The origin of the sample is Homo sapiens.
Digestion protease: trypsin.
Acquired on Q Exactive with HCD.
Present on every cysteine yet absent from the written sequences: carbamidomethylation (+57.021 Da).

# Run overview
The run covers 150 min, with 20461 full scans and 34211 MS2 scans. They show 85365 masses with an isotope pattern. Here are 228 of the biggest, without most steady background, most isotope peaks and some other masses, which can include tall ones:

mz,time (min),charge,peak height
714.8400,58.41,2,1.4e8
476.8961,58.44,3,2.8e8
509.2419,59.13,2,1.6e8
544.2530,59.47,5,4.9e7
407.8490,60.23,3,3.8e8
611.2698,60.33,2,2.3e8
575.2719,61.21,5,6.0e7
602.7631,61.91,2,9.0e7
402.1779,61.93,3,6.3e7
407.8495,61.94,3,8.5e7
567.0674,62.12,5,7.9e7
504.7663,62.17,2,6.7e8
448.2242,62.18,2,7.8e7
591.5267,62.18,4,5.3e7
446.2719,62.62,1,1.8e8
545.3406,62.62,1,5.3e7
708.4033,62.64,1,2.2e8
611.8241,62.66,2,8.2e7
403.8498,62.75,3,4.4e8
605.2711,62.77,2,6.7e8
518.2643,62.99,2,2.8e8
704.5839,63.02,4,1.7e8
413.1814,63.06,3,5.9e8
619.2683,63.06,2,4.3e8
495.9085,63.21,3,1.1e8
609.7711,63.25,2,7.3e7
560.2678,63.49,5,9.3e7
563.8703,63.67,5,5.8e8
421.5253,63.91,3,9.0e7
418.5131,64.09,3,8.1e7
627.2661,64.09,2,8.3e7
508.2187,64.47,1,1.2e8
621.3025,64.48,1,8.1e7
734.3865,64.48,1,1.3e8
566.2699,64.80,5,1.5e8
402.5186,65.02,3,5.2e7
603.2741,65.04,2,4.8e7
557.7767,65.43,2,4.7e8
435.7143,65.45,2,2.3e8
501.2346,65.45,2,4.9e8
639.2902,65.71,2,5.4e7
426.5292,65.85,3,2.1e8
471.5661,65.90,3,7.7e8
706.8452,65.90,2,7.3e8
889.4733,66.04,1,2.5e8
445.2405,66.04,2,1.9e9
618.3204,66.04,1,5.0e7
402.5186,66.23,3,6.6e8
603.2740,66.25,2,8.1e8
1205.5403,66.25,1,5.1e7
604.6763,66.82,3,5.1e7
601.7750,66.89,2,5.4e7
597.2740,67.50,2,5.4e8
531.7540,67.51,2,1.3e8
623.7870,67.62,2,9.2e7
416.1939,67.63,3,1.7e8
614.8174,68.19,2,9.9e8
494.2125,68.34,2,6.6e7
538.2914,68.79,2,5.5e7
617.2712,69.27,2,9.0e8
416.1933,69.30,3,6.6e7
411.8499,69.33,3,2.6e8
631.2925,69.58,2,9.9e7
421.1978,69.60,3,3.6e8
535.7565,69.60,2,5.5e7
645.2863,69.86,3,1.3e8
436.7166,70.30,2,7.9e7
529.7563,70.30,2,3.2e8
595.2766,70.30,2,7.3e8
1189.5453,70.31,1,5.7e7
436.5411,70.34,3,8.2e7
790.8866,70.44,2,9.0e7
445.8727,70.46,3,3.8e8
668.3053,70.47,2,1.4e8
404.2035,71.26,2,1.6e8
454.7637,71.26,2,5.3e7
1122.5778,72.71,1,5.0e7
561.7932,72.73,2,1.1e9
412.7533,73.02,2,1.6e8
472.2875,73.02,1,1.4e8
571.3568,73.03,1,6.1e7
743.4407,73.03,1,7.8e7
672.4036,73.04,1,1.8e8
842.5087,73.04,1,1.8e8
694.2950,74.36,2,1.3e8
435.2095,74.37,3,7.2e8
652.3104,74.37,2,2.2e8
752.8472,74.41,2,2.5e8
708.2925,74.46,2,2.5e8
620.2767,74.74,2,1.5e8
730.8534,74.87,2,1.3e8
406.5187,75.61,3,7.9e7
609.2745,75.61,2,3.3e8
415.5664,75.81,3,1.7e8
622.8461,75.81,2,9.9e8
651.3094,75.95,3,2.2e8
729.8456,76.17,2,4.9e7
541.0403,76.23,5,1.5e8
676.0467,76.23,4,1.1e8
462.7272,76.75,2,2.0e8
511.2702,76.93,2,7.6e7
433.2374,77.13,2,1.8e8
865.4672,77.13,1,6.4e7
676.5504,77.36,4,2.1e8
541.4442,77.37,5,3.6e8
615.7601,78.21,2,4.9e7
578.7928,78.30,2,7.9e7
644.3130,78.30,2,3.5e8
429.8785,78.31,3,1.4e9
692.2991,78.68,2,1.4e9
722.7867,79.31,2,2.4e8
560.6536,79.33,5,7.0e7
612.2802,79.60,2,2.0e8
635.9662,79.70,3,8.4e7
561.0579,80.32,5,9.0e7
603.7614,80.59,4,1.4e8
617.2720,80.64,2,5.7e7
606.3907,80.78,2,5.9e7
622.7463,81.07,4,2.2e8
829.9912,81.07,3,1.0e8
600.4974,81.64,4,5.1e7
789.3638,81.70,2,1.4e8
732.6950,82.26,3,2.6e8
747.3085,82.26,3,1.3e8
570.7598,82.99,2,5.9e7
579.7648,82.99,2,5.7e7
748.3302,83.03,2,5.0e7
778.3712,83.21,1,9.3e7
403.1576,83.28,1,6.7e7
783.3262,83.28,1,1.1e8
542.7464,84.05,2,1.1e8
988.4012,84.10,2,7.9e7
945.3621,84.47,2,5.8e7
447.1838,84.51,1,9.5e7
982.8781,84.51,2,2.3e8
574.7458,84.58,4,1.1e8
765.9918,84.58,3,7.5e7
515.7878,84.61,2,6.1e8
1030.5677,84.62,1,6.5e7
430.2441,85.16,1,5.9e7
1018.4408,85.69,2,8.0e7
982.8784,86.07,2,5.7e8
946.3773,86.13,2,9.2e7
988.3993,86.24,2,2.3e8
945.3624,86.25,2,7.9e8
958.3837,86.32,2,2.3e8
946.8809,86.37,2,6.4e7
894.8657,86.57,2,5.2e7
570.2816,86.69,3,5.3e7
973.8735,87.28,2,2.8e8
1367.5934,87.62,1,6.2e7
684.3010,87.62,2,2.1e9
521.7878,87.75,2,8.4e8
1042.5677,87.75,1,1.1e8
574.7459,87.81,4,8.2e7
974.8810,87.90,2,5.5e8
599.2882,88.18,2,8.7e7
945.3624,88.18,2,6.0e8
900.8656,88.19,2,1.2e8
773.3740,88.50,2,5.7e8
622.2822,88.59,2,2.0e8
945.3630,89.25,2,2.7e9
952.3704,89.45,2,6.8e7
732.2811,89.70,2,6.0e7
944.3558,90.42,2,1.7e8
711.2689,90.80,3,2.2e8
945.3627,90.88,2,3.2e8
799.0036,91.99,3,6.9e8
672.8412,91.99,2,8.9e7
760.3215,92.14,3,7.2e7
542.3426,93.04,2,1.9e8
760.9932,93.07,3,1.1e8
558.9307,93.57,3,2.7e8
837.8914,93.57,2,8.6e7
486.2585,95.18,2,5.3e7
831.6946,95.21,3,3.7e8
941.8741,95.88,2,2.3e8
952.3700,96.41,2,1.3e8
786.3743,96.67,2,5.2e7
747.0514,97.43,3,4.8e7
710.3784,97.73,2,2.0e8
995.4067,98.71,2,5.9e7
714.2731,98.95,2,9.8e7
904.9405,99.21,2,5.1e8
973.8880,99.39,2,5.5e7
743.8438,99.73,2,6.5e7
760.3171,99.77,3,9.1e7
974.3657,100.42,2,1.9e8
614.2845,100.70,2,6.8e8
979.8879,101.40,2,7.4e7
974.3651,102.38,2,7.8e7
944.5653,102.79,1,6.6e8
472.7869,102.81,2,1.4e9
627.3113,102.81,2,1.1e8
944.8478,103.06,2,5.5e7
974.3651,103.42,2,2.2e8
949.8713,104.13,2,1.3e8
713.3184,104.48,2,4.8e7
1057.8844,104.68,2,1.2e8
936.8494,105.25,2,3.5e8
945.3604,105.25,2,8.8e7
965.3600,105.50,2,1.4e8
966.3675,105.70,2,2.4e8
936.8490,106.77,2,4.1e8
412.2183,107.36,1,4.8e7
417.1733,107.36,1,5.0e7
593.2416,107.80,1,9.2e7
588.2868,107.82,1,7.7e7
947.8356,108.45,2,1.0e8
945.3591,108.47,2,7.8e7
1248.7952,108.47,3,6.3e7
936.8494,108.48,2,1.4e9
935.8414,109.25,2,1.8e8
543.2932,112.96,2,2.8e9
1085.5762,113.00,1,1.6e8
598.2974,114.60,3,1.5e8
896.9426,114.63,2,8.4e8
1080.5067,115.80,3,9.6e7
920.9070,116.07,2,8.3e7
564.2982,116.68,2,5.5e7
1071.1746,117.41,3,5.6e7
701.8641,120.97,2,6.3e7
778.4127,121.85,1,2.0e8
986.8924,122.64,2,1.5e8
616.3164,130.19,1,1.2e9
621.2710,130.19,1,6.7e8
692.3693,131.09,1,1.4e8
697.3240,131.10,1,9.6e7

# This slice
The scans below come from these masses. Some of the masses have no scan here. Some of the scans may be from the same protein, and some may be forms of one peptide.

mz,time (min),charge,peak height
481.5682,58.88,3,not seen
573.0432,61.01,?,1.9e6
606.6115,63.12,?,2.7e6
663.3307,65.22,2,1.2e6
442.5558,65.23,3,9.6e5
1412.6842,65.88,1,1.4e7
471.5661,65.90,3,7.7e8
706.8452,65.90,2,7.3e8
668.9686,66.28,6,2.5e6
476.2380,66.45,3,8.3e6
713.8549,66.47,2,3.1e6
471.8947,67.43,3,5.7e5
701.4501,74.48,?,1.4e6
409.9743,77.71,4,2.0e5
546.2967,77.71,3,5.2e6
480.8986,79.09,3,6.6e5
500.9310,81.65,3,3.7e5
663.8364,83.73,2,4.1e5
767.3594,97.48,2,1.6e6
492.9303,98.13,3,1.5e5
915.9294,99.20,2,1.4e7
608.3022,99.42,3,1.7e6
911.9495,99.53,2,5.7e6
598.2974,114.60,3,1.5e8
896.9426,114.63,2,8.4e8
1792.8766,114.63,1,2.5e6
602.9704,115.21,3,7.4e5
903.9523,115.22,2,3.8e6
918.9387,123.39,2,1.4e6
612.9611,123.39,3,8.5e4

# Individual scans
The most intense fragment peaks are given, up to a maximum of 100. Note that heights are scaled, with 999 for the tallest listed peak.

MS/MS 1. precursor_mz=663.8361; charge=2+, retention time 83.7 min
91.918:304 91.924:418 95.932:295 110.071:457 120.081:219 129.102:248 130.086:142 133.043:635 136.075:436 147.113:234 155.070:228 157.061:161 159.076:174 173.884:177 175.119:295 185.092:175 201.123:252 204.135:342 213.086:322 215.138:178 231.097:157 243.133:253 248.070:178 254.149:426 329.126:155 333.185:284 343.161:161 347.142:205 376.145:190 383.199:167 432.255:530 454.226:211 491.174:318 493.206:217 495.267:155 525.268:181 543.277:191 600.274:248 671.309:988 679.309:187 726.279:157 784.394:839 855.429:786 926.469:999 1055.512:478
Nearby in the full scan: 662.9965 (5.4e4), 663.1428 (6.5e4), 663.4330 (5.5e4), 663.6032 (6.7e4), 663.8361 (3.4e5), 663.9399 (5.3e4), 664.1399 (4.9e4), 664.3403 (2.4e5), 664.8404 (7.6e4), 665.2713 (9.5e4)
Match: ASLEAAIAD[Dehydrated]AEQR (moderate, 65%); else ASLEAAIADAE[Dehydrated]QR (very weak, 20%)
Fragment assignments for the leading candidate: y1 (175.119) | y5 (600.274) | y6 (671.309) | y7 (784.394) | y8 (855.429) | y9 (926.469) | y10 (1055.512) | b2 (159.076) | b6 (543.277) | b3-H2O (254.149) | b5-H2O (454.226) | b6-H2O (525.268) | SL internal (201.123) | LE-CO internal (215.138) | LE internal (243.133)

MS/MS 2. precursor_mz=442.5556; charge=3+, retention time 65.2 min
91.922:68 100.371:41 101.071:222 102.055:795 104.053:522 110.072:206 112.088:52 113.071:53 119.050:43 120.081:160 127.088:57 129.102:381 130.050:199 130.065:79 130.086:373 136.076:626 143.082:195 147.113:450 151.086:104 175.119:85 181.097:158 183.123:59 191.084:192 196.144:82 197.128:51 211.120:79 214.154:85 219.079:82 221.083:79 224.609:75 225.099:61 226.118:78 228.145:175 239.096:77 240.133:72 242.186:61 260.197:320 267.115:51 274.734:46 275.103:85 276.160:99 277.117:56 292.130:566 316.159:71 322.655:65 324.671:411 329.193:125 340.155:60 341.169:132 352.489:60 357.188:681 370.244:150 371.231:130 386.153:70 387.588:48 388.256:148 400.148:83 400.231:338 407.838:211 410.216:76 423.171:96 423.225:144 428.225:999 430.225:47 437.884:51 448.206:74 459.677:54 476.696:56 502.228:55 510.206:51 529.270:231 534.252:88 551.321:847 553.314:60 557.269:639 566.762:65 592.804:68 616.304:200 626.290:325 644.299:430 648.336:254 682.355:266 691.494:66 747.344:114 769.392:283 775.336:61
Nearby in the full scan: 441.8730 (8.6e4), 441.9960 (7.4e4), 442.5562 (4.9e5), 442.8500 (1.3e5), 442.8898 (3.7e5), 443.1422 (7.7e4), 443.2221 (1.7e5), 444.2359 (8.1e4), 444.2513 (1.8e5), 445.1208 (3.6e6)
Match: RAEAESMYQIK (very strong, 99%)
Fragment assignments: y1 (147.113) | y2 (260.197) | y3 (388.256) | y4 (551.321) | y4++ (276.160) | y5 (682.355) | y6 (769.392) | b2 (228.145) | b3 (357.188) | b4 (428.225) | b5 (557.269) | b6 (644.299) | b6++ (322.655) | b7 (775.336) | y1-H2O (129.102) | y1-NH3 (130.086) | y2-H2O (242.186) | y3-H2O (370.244) | y3-NH3 (371.231) | b2-NH3 (211.120) | b4-H2O (410.216) | b6-H2O (626.290) | a3 (329.193) | a4 (400.231) | a5 (529.270) | a6 (616.304) | a7 (747.344) | SM-CO internal (191.084) | SM internal (219.079) | YQ internal (292.130) | MYQ internal (423.171) | SMYQ internal (510.206) | Q immonium (101.071) | E immonium (102.055) | M immonium (104.053) | R-NH3 immonium (112.088) | Y immonium (136.076)

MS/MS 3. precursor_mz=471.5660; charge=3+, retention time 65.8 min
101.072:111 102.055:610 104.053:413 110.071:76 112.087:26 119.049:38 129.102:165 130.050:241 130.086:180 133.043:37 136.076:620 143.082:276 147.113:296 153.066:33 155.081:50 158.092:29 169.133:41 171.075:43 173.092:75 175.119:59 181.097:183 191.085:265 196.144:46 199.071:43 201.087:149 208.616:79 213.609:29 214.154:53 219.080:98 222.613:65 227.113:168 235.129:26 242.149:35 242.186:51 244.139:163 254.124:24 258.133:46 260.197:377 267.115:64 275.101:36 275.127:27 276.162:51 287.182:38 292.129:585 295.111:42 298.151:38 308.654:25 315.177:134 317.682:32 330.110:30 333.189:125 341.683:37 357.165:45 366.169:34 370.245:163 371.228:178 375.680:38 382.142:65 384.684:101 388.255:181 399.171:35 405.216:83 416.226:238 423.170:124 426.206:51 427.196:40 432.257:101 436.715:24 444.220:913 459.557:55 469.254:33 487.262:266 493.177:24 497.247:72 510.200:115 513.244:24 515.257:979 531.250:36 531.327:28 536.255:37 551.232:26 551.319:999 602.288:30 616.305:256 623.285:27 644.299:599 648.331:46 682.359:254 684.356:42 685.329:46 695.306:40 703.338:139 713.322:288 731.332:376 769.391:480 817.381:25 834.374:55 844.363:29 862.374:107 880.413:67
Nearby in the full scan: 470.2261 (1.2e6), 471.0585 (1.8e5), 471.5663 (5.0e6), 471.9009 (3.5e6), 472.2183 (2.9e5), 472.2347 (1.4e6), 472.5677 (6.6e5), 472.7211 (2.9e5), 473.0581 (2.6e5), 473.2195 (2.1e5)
Relative to scan 2, this peptide measures about 87.03 Da heavier. Shared peaks include that scan's y1, y2, y3, y4, y4++, y5 and y6. Shifted by that mass: that scan's b2 to 315.177 (b3 here), b3 to 444.220 (b4 here), b4 to 515.257 (b5 here), b5 to 644.299 (b6 here), b6 to 731.332 (b7 here).
Match: SRAEAESMYQIK (very strong, 99%)
Fragment assignments: y1 (147.113) | y2 (260.197) | y3 (388.255) | y4 (551.319) | y4++ (276.162) | y5 (682.359) | y5++ (341.683) | y6 (769.391) | b2 (244.139) | b3 (315.177) | b3++ (158.092) | b4 (444.220) | b4++ (222.613) | b5 (515.257) | b5++ (258.133) | b6 (644.299) | b7 (731.332) | b7++ (366.169) | b8 (862.374) | y1-H2O (129.102) | y1-NH3 (130.086) | y2-H2O (242.186) | y3-H2O (370.245) | y3-NH3 (371.228) | b2-NH3 (227.113) | b3-NH3 (298.151) | b4-H2O (426.206) | b4-NH3 (427.196) | b4-H2O++ (213.609) | b5-H2O (497.247) | b7-H2O (713.322) | b7-H2O++ (357.165) | b8-H2O (844.363) | a3 (287.182) | a4 (416.226) | a5 (487.262) | a6 (616.305) | a7 (703.338) | a8 (834.374) | AE-CO internal (173.092) | SM-CO internal (191.085) | AE internal (201.087) | QI-CO internal (214.154) | SM internal (219.080) | QI internal (242.149) | MY-CO internal (267.115) | YQ internal (292.129) | MY internal (295.111) | SMY internal (382.142) | YQI internal (405.216) | MYQ internal (423.170) | SMYQ internal (510.200) | MYQI internal (536.255) | Q immonium (101.072) | E immonium (102.055) | M immonium (104.053) | R-NH3 immonium (112.087) | Y immonium (136.076)

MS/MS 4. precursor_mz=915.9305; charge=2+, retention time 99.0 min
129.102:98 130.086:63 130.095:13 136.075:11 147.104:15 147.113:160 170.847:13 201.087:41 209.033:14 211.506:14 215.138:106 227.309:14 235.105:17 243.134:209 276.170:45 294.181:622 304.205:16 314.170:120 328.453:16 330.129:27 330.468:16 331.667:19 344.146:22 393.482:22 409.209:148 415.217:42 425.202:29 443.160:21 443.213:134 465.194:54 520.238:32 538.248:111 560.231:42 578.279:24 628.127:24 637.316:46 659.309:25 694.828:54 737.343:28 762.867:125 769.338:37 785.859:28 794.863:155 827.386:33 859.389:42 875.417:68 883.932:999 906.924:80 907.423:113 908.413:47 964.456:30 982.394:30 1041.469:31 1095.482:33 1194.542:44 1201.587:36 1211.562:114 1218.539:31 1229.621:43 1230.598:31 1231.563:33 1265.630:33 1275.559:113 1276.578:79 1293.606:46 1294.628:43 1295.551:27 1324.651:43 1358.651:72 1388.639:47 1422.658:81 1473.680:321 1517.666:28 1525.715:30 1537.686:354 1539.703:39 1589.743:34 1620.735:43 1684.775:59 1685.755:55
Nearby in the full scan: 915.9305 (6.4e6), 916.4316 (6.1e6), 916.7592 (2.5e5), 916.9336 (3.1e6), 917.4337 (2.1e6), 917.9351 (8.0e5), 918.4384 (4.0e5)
Match: unidentified

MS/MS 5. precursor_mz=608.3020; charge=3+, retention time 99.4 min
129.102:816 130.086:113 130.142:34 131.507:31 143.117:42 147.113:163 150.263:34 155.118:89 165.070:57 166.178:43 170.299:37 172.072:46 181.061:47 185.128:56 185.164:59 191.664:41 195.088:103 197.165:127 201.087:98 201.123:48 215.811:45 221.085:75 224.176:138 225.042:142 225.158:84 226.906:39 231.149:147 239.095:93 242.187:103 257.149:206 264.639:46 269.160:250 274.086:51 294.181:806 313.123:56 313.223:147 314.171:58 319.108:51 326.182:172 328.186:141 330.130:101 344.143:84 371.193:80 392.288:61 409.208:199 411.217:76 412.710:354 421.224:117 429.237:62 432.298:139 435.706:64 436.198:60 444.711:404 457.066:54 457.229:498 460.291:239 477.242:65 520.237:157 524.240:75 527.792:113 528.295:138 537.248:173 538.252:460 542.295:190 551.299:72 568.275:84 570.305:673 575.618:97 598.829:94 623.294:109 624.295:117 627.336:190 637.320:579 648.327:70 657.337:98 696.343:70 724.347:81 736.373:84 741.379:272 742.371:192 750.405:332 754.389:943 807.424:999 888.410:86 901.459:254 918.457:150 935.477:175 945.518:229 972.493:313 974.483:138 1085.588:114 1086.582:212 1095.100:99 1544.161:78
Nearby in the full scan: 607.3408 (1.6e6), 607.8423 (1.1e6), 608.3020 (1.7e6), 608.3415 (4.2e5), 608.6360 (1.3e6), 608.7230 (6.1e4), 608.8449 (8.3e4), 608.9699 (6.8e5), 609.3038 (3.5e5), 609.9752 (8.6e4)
Match: LE[Methyl]AELGNM[Oxidation]QGLVEDFK (strong, 85%)
Fragment assignments: y1 (147.113) | y2 (294.181) | y3 (409.208) | y4 (538.252) | y5 (637.320) | y6 (750.405) | y7 (807.424) | y8 (935.477) | b2 (257.149) | b3 (328.186) | b4 (457.229) | b5 (570.305) | b6 (627.336) | b7 (741.379) | b8 (888.410) | y1-H2O (129.102) | y1-NH3 (130.086) | y4-H2O (520.237) | y8-NH3 (918.457) | b7-NH3 (724.347) | a4 (429.237) | AEL internal (314.171) | GNM[Oxidation] internal (319.108) | E[Methyl]AE internal (344.143) | AELG internal (371.193)

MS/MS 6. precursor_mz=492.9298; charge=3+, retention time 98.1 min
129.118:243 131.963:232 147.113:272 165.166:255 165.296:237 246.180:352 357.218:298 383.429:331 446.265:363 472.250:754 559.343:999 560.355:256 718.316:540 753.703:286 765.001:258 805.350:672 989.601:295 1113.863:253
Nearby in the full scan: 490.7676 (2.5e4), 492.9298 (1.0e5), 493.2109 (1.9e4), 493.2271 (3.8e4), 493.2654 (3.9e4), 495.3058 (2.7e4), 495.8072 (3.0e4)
Match: RSLDMDSIIAEVK (very strong, 99%)
Fragment assignments: y1 (147.113) | y2 (246.180) | y4 (446.265) | y5 (559.343) | b3 (357.218) | b4 (472.250) | b6 (718.316) | b7 (805.350)

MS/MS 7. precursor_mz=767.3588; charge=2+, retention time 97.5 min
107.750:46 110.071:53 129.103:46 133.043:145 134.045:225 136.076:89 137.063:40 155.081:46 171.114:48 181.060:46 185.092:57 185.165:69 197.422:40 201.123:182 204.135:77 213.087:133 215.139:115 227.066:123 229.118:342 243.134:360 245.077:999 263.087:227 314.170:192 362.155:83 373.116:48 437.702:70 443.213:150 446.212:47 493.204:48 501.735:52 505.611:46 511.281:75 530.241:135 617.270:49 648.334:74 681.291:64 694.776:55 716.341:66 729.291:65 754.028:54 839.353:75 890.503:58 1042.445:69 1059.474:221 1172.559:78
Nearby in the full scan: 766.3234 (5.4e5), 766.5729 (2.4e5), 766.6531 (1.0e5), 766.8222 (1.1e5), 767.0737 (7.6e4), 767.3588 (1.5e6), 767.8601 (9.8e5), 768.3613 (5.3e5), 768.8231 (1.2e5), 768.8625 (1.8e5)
Match: LEAELGNM[Oxidation]QGLVED (very strong, 99%)
Fragment assignments: y1 (134.045) | y2 (263.087) | y3 (362.155) | b2 (243.134) | b3 (314.170) | b4 (443.213) | b10 (1059.474) | b11 (1172.559) | y2-H2O (245.077) | b10-NH3 (1042.445) | a2 (215.139) | LG internal (171.114) | VE-CO internal (201.123) | VE internal (229.118)

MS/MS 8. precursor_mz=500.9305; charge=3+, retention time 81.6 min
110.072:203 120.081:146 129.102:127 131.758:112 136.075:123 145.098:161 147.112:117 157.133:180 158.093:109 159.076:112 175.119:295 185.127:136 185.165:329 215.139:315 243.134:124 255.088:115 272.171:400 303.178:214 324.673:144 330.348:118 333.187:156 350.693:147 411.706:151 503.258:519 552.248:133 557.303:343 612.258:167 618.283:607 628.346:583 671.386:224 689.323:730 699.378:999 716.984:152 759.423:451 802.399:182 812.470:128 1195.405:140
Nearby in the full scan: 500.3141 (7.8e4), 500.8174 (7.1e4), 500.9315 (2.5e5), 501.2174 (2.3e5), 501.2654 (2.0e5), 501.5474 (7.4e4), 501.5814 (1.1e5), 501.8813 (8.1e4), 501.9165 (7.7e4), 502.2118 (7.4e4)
Match: RASLEAAIADAEQR (very strong, 99%)
Fragment assignments: y1 (175.119) | y2 (303.178) | y4 (503.258) | y5 (618.283) | y6 (689.323) | y7 (802.399) | b3++ (158.093) | b5 (557.303) | b6 (628.346) | b7 (699.378) | b8 (812.470) | a7 (671.386) | AI-CO internal (157.133) | AS internal (159.076) | AI internal (185.127) | LE-CO internal (215.139) | LE internal (243.134)

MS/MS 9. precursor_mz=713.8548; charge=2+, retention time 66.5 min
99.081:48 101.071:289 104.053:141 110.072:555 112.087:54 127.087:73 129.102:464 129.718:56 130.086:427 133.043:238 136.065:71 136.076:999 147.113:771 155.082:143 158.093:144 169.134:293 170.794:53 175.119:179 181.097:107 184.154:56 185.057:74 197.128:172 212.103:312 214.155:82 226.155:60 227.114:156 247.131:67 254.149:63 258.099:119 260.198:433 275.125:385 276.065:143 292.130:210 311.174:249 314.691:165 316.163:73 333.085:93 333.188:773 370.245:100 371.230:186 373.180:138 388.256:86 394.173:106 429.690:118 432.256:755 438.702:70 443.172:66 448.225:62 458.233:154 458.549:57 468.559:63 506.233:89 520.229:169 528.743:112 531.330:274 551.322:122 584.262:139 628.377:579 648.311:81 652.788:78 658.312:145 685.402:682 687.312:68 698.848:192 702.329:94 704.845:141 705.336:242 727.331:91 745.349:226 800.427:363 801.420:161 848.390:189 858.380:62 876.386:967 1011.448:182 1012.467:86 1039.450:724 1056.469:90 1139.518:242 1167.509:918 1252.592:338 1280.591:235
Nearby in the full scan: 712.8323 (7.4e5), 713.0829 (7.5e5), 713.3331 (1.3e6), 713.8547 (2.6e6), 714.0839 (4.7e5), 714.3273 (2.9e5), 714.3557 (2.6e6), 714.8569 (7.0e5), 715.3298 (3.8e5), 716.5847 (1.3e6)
Against scan 3, the neutral mass is about 14.02 Da heavier. Recurring here: that scan's y1, y2, y3 and y4. Shifted by that mass, divided by the ion's charge: scan 3's b4 to 458.233, b6 to 658.312, b7 to 745.349, b7++ to 373.180, b8 to 876.386.
Match: SRAE[Methyl]AESMYQIK (moderate, 75%); else SR[Methyl]AEAESMYQIK (very weak, 5%)
Fragment assignments for the leading candidate: y1 (147.113) | y2 (260.198) | y3 (388.256) | y4 (551.322) | b4 (458.233) | b6 (658.312) | b7 (745.349) | b7++ (373.180) | b8 (876.386) | b8++ (438.702) | b9 (1039.450) | b9++ (520.229) | b10 (1167.509) | b10++ (584.262) | b11 (1280.591) | y1-H2O (129.102) | y1-NH3 (130.086) | y3-H2O (370.245) | y3-NH3 (371.230) | b2-NH3 (227.114) | b7-H2O (727.331) | b8-H2O (858.380) | b8-H2O++ (429.690) | a8 (848.390) | a10 (1139.518) | a11 (1252.592) | precursor-H2O++ (704.845) | precursor-NH3++ (705.336) | YQ internal (292.130) | Q immonium (101.071) | M immonium (104.053) | R-NH3 immonium (112.087) | Y immonium (136.076)

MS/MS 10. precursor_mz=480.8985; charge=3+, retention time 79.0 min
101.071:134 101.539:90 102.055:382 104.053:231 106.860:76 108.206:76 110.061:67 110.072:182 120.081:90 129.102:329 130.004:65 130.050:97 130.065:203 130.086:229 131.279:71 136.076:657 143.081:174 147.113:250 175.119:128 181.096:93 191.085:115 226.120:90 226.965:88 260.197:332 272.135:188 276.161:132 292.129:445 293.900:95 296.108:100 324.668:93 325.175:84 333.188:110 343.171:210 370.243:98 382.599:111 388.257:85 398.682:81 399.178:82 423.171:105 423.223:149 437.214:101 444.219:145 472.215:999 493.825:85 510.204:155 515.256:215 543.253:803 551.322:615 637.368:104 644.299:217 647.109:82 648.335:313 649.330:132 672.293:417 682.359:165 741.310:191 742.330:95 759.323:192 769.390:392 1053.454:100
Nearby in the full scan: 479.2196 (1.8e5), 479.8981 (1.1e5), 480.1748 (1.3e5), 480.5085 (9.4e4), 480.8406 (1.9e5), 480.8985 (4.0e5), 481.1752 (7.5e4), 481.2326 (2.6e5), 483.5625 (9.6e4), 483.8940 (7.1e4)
Relative to scan 3, the neutral mass is about 28.00 Da heavier. Shared peaks include that scan's y1, y2, y3, y4, y4++, y5 and y6. Shifted by that mass: that scan's b2 to 272.135, b3 to 343.171, b4 to 472.215, b5 to 543.253, b6 to 672.293.
Match: [Formyl]-SRAEAESMYQIK (moderate, 70%); else S[Formyl]RAEAESMYQIK (very weak, 15%)
Fragment assignments for the leading candidate: y1 (147.113) | y2 (260.197) | y3 (388.257) | y4 (551.322) | y4++ (276.161) | y5 (682.359) | y6 (769.390) | b2 (272.135) | b3 (343.171) | b4 (472.215) | b5 (543.253) | b6 (672.293) | b7 (759.323) | y1-H2O (129.102) | y1-NH3 (130.086) | y3-H2O (370.243) | b7-H2O (741.310) | a4 (444.219) | a5 (515.256) | a6 (644.299) | YQ internal (292.129) | MYQ internal (423.171) | SMYQ internal (510.204) | Q immonium (101.071) | E immonium (102.055) | M immonium (104.053) | Y immonium (136.076)

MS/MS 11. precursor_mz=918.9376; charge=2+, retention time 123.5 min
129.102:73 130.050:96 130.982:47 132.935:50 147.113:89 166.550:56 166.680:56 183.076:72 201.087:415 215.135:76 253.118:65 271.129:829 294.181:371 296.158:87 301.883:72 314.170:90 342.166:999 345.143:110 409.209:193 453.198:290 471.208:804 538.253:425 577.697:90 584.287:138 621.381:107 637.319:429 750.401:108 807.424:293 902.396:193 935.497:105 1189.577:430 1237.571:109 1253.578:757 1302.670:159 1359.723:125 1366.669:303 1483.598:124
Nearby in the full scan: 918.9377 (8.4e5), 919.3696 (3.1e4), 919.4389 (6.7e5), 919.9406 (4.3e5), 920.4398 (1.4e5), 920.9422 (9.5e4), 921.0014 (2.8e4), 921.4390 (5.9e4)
Relative to scan 5, this peptide measures about 13.98 Da heavier. The peaks in common include that scan's y1, y2, y3, y4, y5, y6 and y7. Moved by the same mass: that scan's b2 to 271.129, b3 to 342.166, b4 to 471.208, b5 to 584.287, b8 to 902.396.
Match: [Formyl]-LEAELGNM[Oxidation]QGLVEDFK (strong, 85%)
Fragment assignments: y1 (147.113) | y2 (294.181) | y3 (409.209) | y4 (538.253) | y5 (637.319) | y6 (750.401) | y7 (807.424) | y11 (1253.578) | y12 (1366.669) | b2 (271.129) | b3 (342.166) | b4 (471.208) | b5 (584.287) | b8 (902.396) | y1-H2O (129.102) | y11-CH4SO (1189.577) | y12-CH4SO (1302.670) | b2-H2O (253.118) | b4-H2O (453.198) | a3 (314.170) | EA-H2O internal (183.076) | EA internal (201.087)

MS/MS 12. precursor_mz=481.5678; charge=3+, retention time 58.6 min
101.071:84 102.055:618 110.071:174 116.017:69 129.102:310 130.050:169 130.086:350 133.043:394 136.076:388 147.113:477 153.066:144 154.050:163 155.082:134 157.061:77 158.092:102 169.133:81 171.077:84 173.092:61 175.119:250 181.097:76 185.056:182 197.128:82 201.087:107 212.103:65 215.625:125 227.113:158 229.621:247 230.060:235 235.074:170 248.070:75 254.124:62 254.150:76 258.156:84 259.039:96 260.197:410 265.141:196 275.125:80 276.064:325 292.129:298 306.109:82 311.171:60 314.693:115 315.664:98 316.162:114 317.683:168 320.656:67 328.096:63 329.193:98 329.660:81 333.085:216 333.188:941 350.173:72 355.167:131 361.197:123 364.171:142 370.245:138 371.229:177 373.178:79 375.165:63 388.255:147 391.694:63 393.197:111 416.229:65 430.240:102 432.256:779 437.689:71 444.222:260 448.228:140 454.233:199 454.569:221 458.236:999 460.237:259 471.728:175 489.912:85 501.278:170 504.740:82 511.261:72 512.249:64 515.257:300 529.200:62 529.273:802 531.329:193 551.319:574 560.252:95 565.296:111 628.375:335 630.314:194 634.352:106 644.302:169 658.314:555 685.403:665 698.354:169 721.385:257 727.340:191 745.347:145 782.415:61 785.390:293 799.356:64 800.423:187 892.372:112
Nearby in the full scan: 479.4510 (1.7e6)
Relative to scan 3, this peptide measures about 30.01 Da heavier. Recurring here: scan 3's y1, y2, y3 and y4.
Match: SR[Methyl]AEAESM[Oxidation]YQIK (moderate, 75%); else SRAE[Methyl]AESM[Oxidation]YQIK (very weak, 10%)
Fragment assignments for the leading candidate: y1 (147.113) | y2 (260.197) | y3 (388.255) | y4 (551.319) | y5 (698.354) | y6 (785.390) | y6++ (393.197) | b2 (258.156) | b3 (329.193) | b4 (458.236) | b4++ (229.621) | b5 (529.273) | b5++ (265.141) | b6 (658.314) | b6++ (329.660) | b7 (745.347) | b7++ (373.178) | y1-H2O (129.102) | y1-NH3 (130.086) | y3-H2O (370.245) | y3-NH3 (371.229) | y5-CH4SO (634.352) | y6-CH4SO (721.385) | y6-CH4SO++ (361.197) | b5-H2O (511.261) | b5-NH3 (512.249) | b6-H2O++ (320.656) | b7-H2O (727.340) | b7-H2O++ (364.171) | b8-H2O++ (437.689) | a4 (430.240) | a5 (501.278) | precursor-CH4SO+++ (460.237) | Q immonium (101.071) | E immonium (102.055) | Y immonium (136.076)

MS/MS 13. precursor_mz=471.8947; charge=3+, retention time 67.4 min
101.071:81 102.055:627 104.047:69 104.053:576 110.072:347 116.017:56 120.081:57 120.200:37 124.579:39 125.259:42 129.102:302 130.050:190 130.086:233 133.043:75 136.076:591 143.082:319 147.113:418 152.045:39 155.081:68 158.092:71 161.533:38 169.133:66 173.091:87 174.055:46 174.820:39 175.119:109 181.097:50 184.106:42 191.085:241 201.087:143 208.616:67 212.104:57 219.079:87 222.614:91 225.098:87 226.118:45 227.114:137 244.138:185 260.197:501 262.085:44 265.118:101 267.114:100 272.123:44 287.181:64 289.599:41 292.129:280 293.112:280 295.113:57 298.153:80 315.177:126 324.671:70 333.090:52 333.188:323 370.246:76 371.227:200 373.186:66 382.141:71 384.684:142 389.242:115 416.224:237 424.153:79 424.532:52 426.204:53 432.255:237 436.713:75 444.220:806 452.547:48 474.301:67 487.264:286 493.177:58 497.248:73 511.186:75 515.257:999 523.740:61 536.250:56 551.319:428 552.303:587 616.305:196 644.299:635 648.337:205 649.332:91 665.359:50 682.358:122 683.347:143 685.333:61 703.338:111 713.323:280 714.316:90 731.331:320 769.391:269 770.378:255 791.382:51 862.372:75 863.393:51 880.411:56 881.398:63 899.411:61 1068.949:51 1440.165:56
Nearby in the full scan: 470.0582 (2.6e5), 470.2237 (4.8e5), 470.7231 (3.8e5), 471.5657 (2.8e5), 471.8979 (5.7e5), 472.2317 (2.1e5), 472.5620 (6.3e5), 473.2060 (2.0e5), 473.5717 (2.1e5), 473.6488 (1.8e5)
Compared with scan 3, this peptide measures about 0.99 Da heavier. The peaks in common include scan 3's b4, b4++, b5, b6, b7, b8, y1 and y2. Moved by the same mass: scan 3's y3 to 389.242, y4 to 552.303, y5 to 683.347, y6 to 770.378.
Match: SRAEAESMYQ[Deamidated]IK (very strong, 98%)
Fragment assignments: y1 (147.113) | y2 (260.197) | y3 (389.242) | y4 (552.303) | y5 (683.347) | y6 (770.378) | y7 (899.411) | b2 (244.138) | b3 (315.177) | b3++ (158.092) | b4 (444.220) | b4++ (222.614) | b5 (515.257) | b6 (644.299) | b7 (731.331) | b8 (862.372) | y1-H2O (129.102) | y1-NH3 (130.086) | y3-H2O (371.227) | b2-NH3 (227.114) | b3-NH3 (298.153) | b5-H2O (497.248) | b7-H2O (713.323) | a3 (287.181) | a4 (416.224) | a5 (487.264) | a6 (616.305) | a7 (703.338) | AE-CO internal (173.091) | SM-CO internal (191.085) | AE internal (201.087) | SM internal (219.079) | YQ[Deamidated]-CO internal (265.118) | MY-CO internal (267.114) | AEA internal (272.123) | YQ[Deamidated] internal (293.112) | MY internal (295.113) | SMY internal (382.141) | MYQ[Deamidated] internal (424.153) | ESMY internal (511.186) | E immonium (102.055) | M immonium (104.053) | Y immonium (136.076)

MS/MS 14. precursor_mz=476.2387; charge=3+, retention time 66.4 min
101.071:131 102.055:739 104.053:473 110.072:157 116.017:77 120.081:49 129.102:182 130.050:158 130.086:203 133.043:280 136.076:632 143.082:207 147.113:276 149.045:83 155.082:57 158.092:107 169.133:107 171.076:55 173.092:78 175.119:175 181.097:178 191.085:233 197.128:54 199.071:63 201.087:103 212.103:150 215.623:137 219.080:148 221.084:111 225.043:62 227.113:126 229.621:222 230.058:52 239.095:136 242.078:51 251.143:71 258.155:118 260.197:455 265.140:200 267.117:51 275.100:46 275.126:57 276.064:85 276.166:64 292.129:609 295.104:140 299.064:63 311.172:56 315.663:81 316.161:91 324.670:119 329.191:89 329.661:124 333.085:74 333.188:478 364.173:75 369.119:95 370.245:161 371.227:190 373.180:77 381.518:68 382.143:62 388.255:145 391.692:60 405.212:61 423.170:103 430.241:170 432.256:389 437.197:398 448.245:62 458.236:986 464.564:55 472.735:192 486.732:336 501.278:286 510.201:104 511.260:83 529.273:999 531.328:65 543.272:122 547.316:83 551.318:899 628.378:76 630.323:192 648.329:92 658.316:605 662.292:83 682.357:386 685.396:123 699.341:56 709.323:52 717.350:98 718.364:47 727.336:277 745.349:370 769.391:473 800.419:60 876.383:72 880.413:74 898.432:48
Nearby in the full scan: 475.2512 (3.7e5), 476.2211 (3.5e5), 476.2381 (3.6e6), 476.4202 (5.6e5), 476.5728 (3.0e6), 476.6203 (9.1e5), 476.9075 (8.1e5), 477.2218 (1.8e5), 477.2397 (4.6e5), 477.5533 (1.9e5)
Relative to scan 3, the neutral mass is about 14.02 Da heavier. Recurring here: that scan's y1, y2, y3, y4, y4++, y5 and y6. Moved by the same mass, divided by the ion's charge: that scan's b2 to 258.155, b3 to 329.191, b4 to 458.236, b4++ to 229.621, b5 to 529.273.
Match: SR[Methyl]AEAESMYQIK (weak, 60%); else SRAE[Methyl]AESMYQIK (very weak, 30%)
Fragment assignments for the leading candidate: y1 (147.113) | y2 (260.197) | y3 (388.255) | y4 (551.318) | y4++ (276.166) | y5 (682.357) | y6 (769.391) | y7 (898.432) | b2 (258.155) | b3 (329.191) | b4 (458.236) | b4++ (229.621) | b5 (529.273) | b5++ (265.140) | b6 (658.316) | b6++ (329.661) | b7 (745.349) | b7++ (373.180) | b8 (876.383) | y1-H2O (129.102) | y1-NH3 (130.086) | y3-H2O (370.245) | y3-NH3 (371.227) | y7-H2O (880.413) | b5-H2O (511.260) | b7-H2O (727.336) | b7-H2O++ (364.173) | a4 (430.241) | a5 (501.278) | a6 (630.323) | a7 (717.350) | AE-CO internal (173.092) | SM-CO internal (191.085) | AE internal (201.087) | SM internal (219.080) | YQ internal (292.129) | SMY internal (382.143) | YQI internal (405.212) | MYQ internal (423.170) | SMYQ internal (510.201) | Q immonium (101.071) | E immonium (102.055) | M immonium (104.053) | Y immonium (136.076)

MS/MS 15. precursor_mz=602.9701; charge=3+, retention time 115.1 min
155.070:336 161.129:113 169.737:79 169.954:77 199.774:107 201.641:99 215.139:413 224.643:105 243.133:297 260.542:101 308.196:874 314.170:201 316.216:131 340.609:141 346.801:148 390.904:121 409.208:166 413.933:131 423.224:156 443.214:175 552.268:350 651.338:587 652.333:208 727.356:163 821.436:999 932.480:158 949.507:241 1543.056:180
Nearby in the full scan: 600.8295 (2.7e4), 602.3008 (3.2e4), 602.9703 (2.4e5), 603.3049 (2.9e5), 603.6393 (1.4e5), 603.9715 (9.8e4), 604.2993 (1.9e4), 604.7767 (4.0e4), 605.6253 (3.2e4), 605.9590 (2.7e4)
Match: unassigned

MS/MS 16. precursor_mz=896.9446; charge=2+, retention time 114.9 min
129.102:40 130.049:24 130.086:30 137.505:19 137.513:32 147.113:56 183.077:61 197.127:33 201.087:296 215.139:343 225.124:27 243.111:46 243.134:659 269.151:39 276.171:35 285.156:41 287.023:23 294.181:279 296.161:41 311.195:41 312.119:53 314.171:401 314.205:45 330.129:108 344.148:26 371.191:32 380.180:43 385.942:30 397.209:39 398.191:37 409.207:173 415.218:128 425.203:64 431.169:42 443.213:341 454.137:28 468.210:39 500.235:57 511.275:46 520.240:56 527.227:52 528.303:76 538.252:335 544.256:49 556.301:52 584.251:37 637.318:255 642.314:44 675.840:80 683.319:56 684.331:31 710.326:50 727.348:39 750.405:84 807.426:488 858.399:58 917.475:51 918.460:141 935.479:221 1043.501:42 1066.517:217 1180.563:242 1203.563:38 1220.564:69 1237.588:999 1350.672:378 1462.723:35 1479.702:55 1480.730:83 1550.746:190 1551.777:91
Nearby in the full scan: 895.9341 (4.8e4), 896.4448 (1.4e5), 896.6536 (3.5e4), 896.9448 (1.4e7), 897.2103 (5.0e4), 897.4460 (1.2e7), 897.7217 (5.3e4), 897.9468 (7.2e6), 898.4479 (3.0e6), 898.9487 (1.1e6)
Compared with scan 5, this peptide measures about 30.01 Da lighter. Recurring here: scan 5's y1, y2, y3, y4, y5, y6, y7 and y8. Shifted by that mass: scan 5's b8 to 858.399.
Match: LEAELGNMQGLVEDFK (very strong, 99%)
Fragment assignments: y1 (147.113) | y2 (294.181) | y3 (409.207) | y4 (538.252) | y5 (637.318) | y6 (750.405) | y7 (807.426) | y8 (935.479) | y9 (1066.517) | y10 (1180.563) | y11 (1237.588) | y12 (1350.672) | y12++ (675.840) | y13 (1479.702) | y14 (1550.746) | b2 (243.134) | b3 (314.171) | b4 (443.213) | b5 (556.301) | b8 (858.399) | y1-H2O (129.102) | y1-NH3 (130.086) | y2-H2O (276.171) | y4-H2O (520.240) | y8-H2O (917.475) | y8-NH3 (918.460) | y11-NH3 (1220.564) | b2-H2O (225.124) | b3-H2O (296.161) | b4-H2O (425.203) | b7-NH3 (710.326) | a2 (215.139) | a4 (415.218) | a5 (528.303) | EA-H2O internal (183.077) | EA internal (201.087) | LGN internal (285.156) | EAE-H2O internal (312.119) | EAE internal (330.129) | AELG internal (371.191) | GNMQ internal (431.169)

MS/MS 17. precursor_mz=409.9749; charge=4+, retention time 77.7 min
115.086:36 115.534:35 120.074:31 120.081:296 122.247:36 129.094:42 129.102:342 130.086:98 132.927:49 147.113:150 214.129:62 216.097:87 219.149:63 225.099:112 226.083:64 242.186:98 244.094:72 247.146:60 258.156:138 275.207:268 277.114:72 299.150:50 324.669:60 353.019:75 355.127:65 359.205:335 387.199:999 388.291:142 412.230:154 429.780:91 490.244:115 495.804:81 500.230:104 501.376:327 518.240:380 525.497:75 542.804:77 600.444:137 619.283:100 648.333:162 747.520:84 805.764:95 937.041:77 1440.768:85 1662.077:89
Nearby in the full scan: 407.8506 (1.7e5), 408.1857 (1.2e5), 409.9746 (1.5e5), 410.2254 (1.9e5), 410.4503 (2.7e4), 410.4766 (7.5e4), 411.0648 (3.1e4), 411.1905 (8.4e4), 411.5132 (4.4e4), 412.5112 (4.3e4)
Match: RTEMENEFVLIKK (very strong, 99%)
Fragment assignments: y1 (147.113) | y2 (275.207) | y3 (388.291) | y4 (501.376) | y5 (600.444) | y6 (747.520) | y8++ (495.804) | b2 (258.156) | b3 (387.199) | b4 (518.240) | y1-H2O (129.102) | y1-NH3 (130.086) | y7-H2O++ (429.780) | b4-H2O (500.230) | a3 (359.205) | a4 (490.244) | EN-CO internal (216.097) | FV-CO internal (219.149) | EN-H2O internal (226.083) | IK internal (242.186) | EN internal (244.094) | FV internal (247.146) | F immonium (120.081)

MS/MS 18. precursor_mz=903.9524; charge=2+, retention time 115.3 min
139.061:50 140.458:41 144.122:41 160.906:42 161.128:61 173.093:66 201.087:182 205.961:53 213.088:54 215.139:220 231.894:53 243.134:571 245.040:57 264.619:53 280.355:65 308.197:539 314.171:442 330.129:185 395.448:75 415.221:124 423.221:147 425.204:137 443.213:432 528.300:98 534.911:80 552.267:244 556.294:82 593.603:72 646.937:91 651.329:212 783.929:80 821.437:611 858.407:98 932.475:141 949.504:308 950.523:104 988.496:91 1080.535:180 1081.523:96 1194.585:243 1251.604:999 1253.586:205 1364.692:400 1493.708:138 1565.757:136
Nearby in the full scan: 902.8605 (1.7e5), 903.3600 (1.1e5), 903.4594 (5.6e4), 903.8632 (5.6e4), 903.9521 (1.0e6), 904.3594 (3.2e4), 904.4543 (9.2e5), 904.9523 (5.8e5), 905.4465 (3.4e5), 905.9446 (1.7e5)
Match: unknown

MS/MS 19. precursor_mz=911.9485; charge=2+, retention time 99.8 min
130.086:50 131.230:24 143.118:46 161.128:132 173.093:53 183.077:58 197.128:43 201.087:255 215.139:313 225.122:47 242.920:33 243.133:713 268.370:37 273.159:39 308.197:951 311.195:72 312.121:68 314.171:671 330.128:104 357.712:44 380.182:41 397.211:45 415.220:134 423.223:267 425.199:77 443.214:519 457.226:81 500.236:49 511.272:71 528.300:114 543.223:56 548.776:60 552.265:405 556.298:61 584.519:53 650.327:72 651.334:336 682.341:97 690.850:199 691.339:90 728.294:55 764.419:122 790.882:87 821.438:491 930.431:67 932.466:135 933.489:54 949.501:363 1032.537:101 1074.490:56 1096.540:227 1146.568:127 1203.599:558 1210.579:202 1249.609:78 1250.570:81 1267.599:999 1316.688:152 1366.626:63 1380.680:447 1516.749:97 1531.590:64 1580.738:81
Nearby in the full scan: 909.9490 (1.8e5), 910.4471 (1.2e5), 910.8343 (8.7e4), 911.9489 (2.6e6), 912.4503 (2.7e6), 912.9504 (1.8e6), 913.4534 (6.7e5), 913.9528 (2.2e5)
Match: no reliable match

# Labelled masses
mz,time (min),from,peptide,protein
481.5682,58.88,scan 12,SR[Methyl]AEAESM[Oxidation]YQIK (site uncertain),KRT8 (or a close relative)
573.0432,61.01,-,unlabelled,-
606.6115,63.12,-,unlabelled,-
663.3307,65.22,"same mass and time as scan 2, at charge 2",RAEAESMYQIK,KRT8 (or a close relative)
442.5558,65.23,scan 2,RAEAESMYQIK,KRT8 (or a close relative)
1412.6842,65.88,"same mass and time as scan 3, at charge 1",SRAEAESMYQIK,KRT8 (or a close relative)
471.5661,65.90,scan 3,SRAEAESMYQIK,KRT8 (or a close relative)
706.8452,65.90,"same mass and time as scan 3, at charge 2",SRAEAESMYQIK,KRT8 (or a close relative)
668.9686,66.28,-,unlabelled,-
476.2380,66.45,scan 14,SR[Methyl]AEAESMYQIK (site uncertain),KRT8 (or a close relative)
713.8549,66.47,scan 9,SRAE[Methyl]AESMYQIK (site uncertain),KRT8 (or a close relative)
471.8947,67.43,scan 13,SRAEAESMYQ[Deamidated]IK,KRT8 (or a close relative)
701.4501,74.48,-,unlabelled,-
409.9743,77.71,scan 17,RTEMENEFVLIKK,KRT8 (or a close relative)
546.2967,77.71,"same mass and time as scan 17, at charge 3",RTEMENEFVLIKK,KRT8 (or a close relative)
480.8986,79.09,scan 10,[Formyl]-SRAEAESMYQIK (site uncertain),KRT8 (or a close relative)
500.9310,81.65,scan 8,RASLEAAIADAEQR,KRT8 (or a close relative)
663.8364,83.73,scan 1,ASLEAAIAD[Dehydrated]AEQR (site uncertain),KRT8 (or a close relative)
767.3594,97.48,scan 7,LEAELGNM[Oxidation]QGLVED,KRT8 (or a close relative)
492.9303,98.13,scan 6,RSLDMDSIIAEVK,KRT8 (or a close relative)
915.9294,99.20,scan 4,unlabelled,-
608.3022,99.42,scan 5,LE[Methyl]AELGNM[Oxidation]QGLVEDFK,KRT8 (or a close relative)
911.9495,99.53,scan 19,unlabelled,-
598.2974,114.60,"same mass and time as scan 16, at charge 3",LEAELGNMQGLVEDFK,KRT8 (or a close relative)
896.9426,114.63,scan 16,LEAELGNMQGLVEDFK,KRT8 (or a close relative)
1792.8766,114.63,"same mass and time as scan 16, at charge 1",LEAELGNMQGLVEDFK,KRT8 (or a close relative)
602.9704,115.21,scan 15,unlabelled,-
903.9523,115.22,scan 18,unlabelled,-
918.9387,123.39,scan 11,[Formyl]-LEAELGNM[Oxidation]QGLVEDFK,KRT8 (or a close relative)
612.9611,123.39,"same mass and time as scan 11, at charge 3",[Formyl]-LEAELGNM[Oxidation]QGLVEDFK,KRT8 (or a close relative)

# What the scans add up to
- Scans 1, 2, 3, 5, 6, 7, 8, 9, 10, 11, 12, 13, 14, 16 and 17: 8 peptides of Keratin, type II cytoskeletal 8 (KRT8, P05787). These scans cover residues 161-176, 186-198, 252-264, 274-285 and 328-341 of its 483 residues.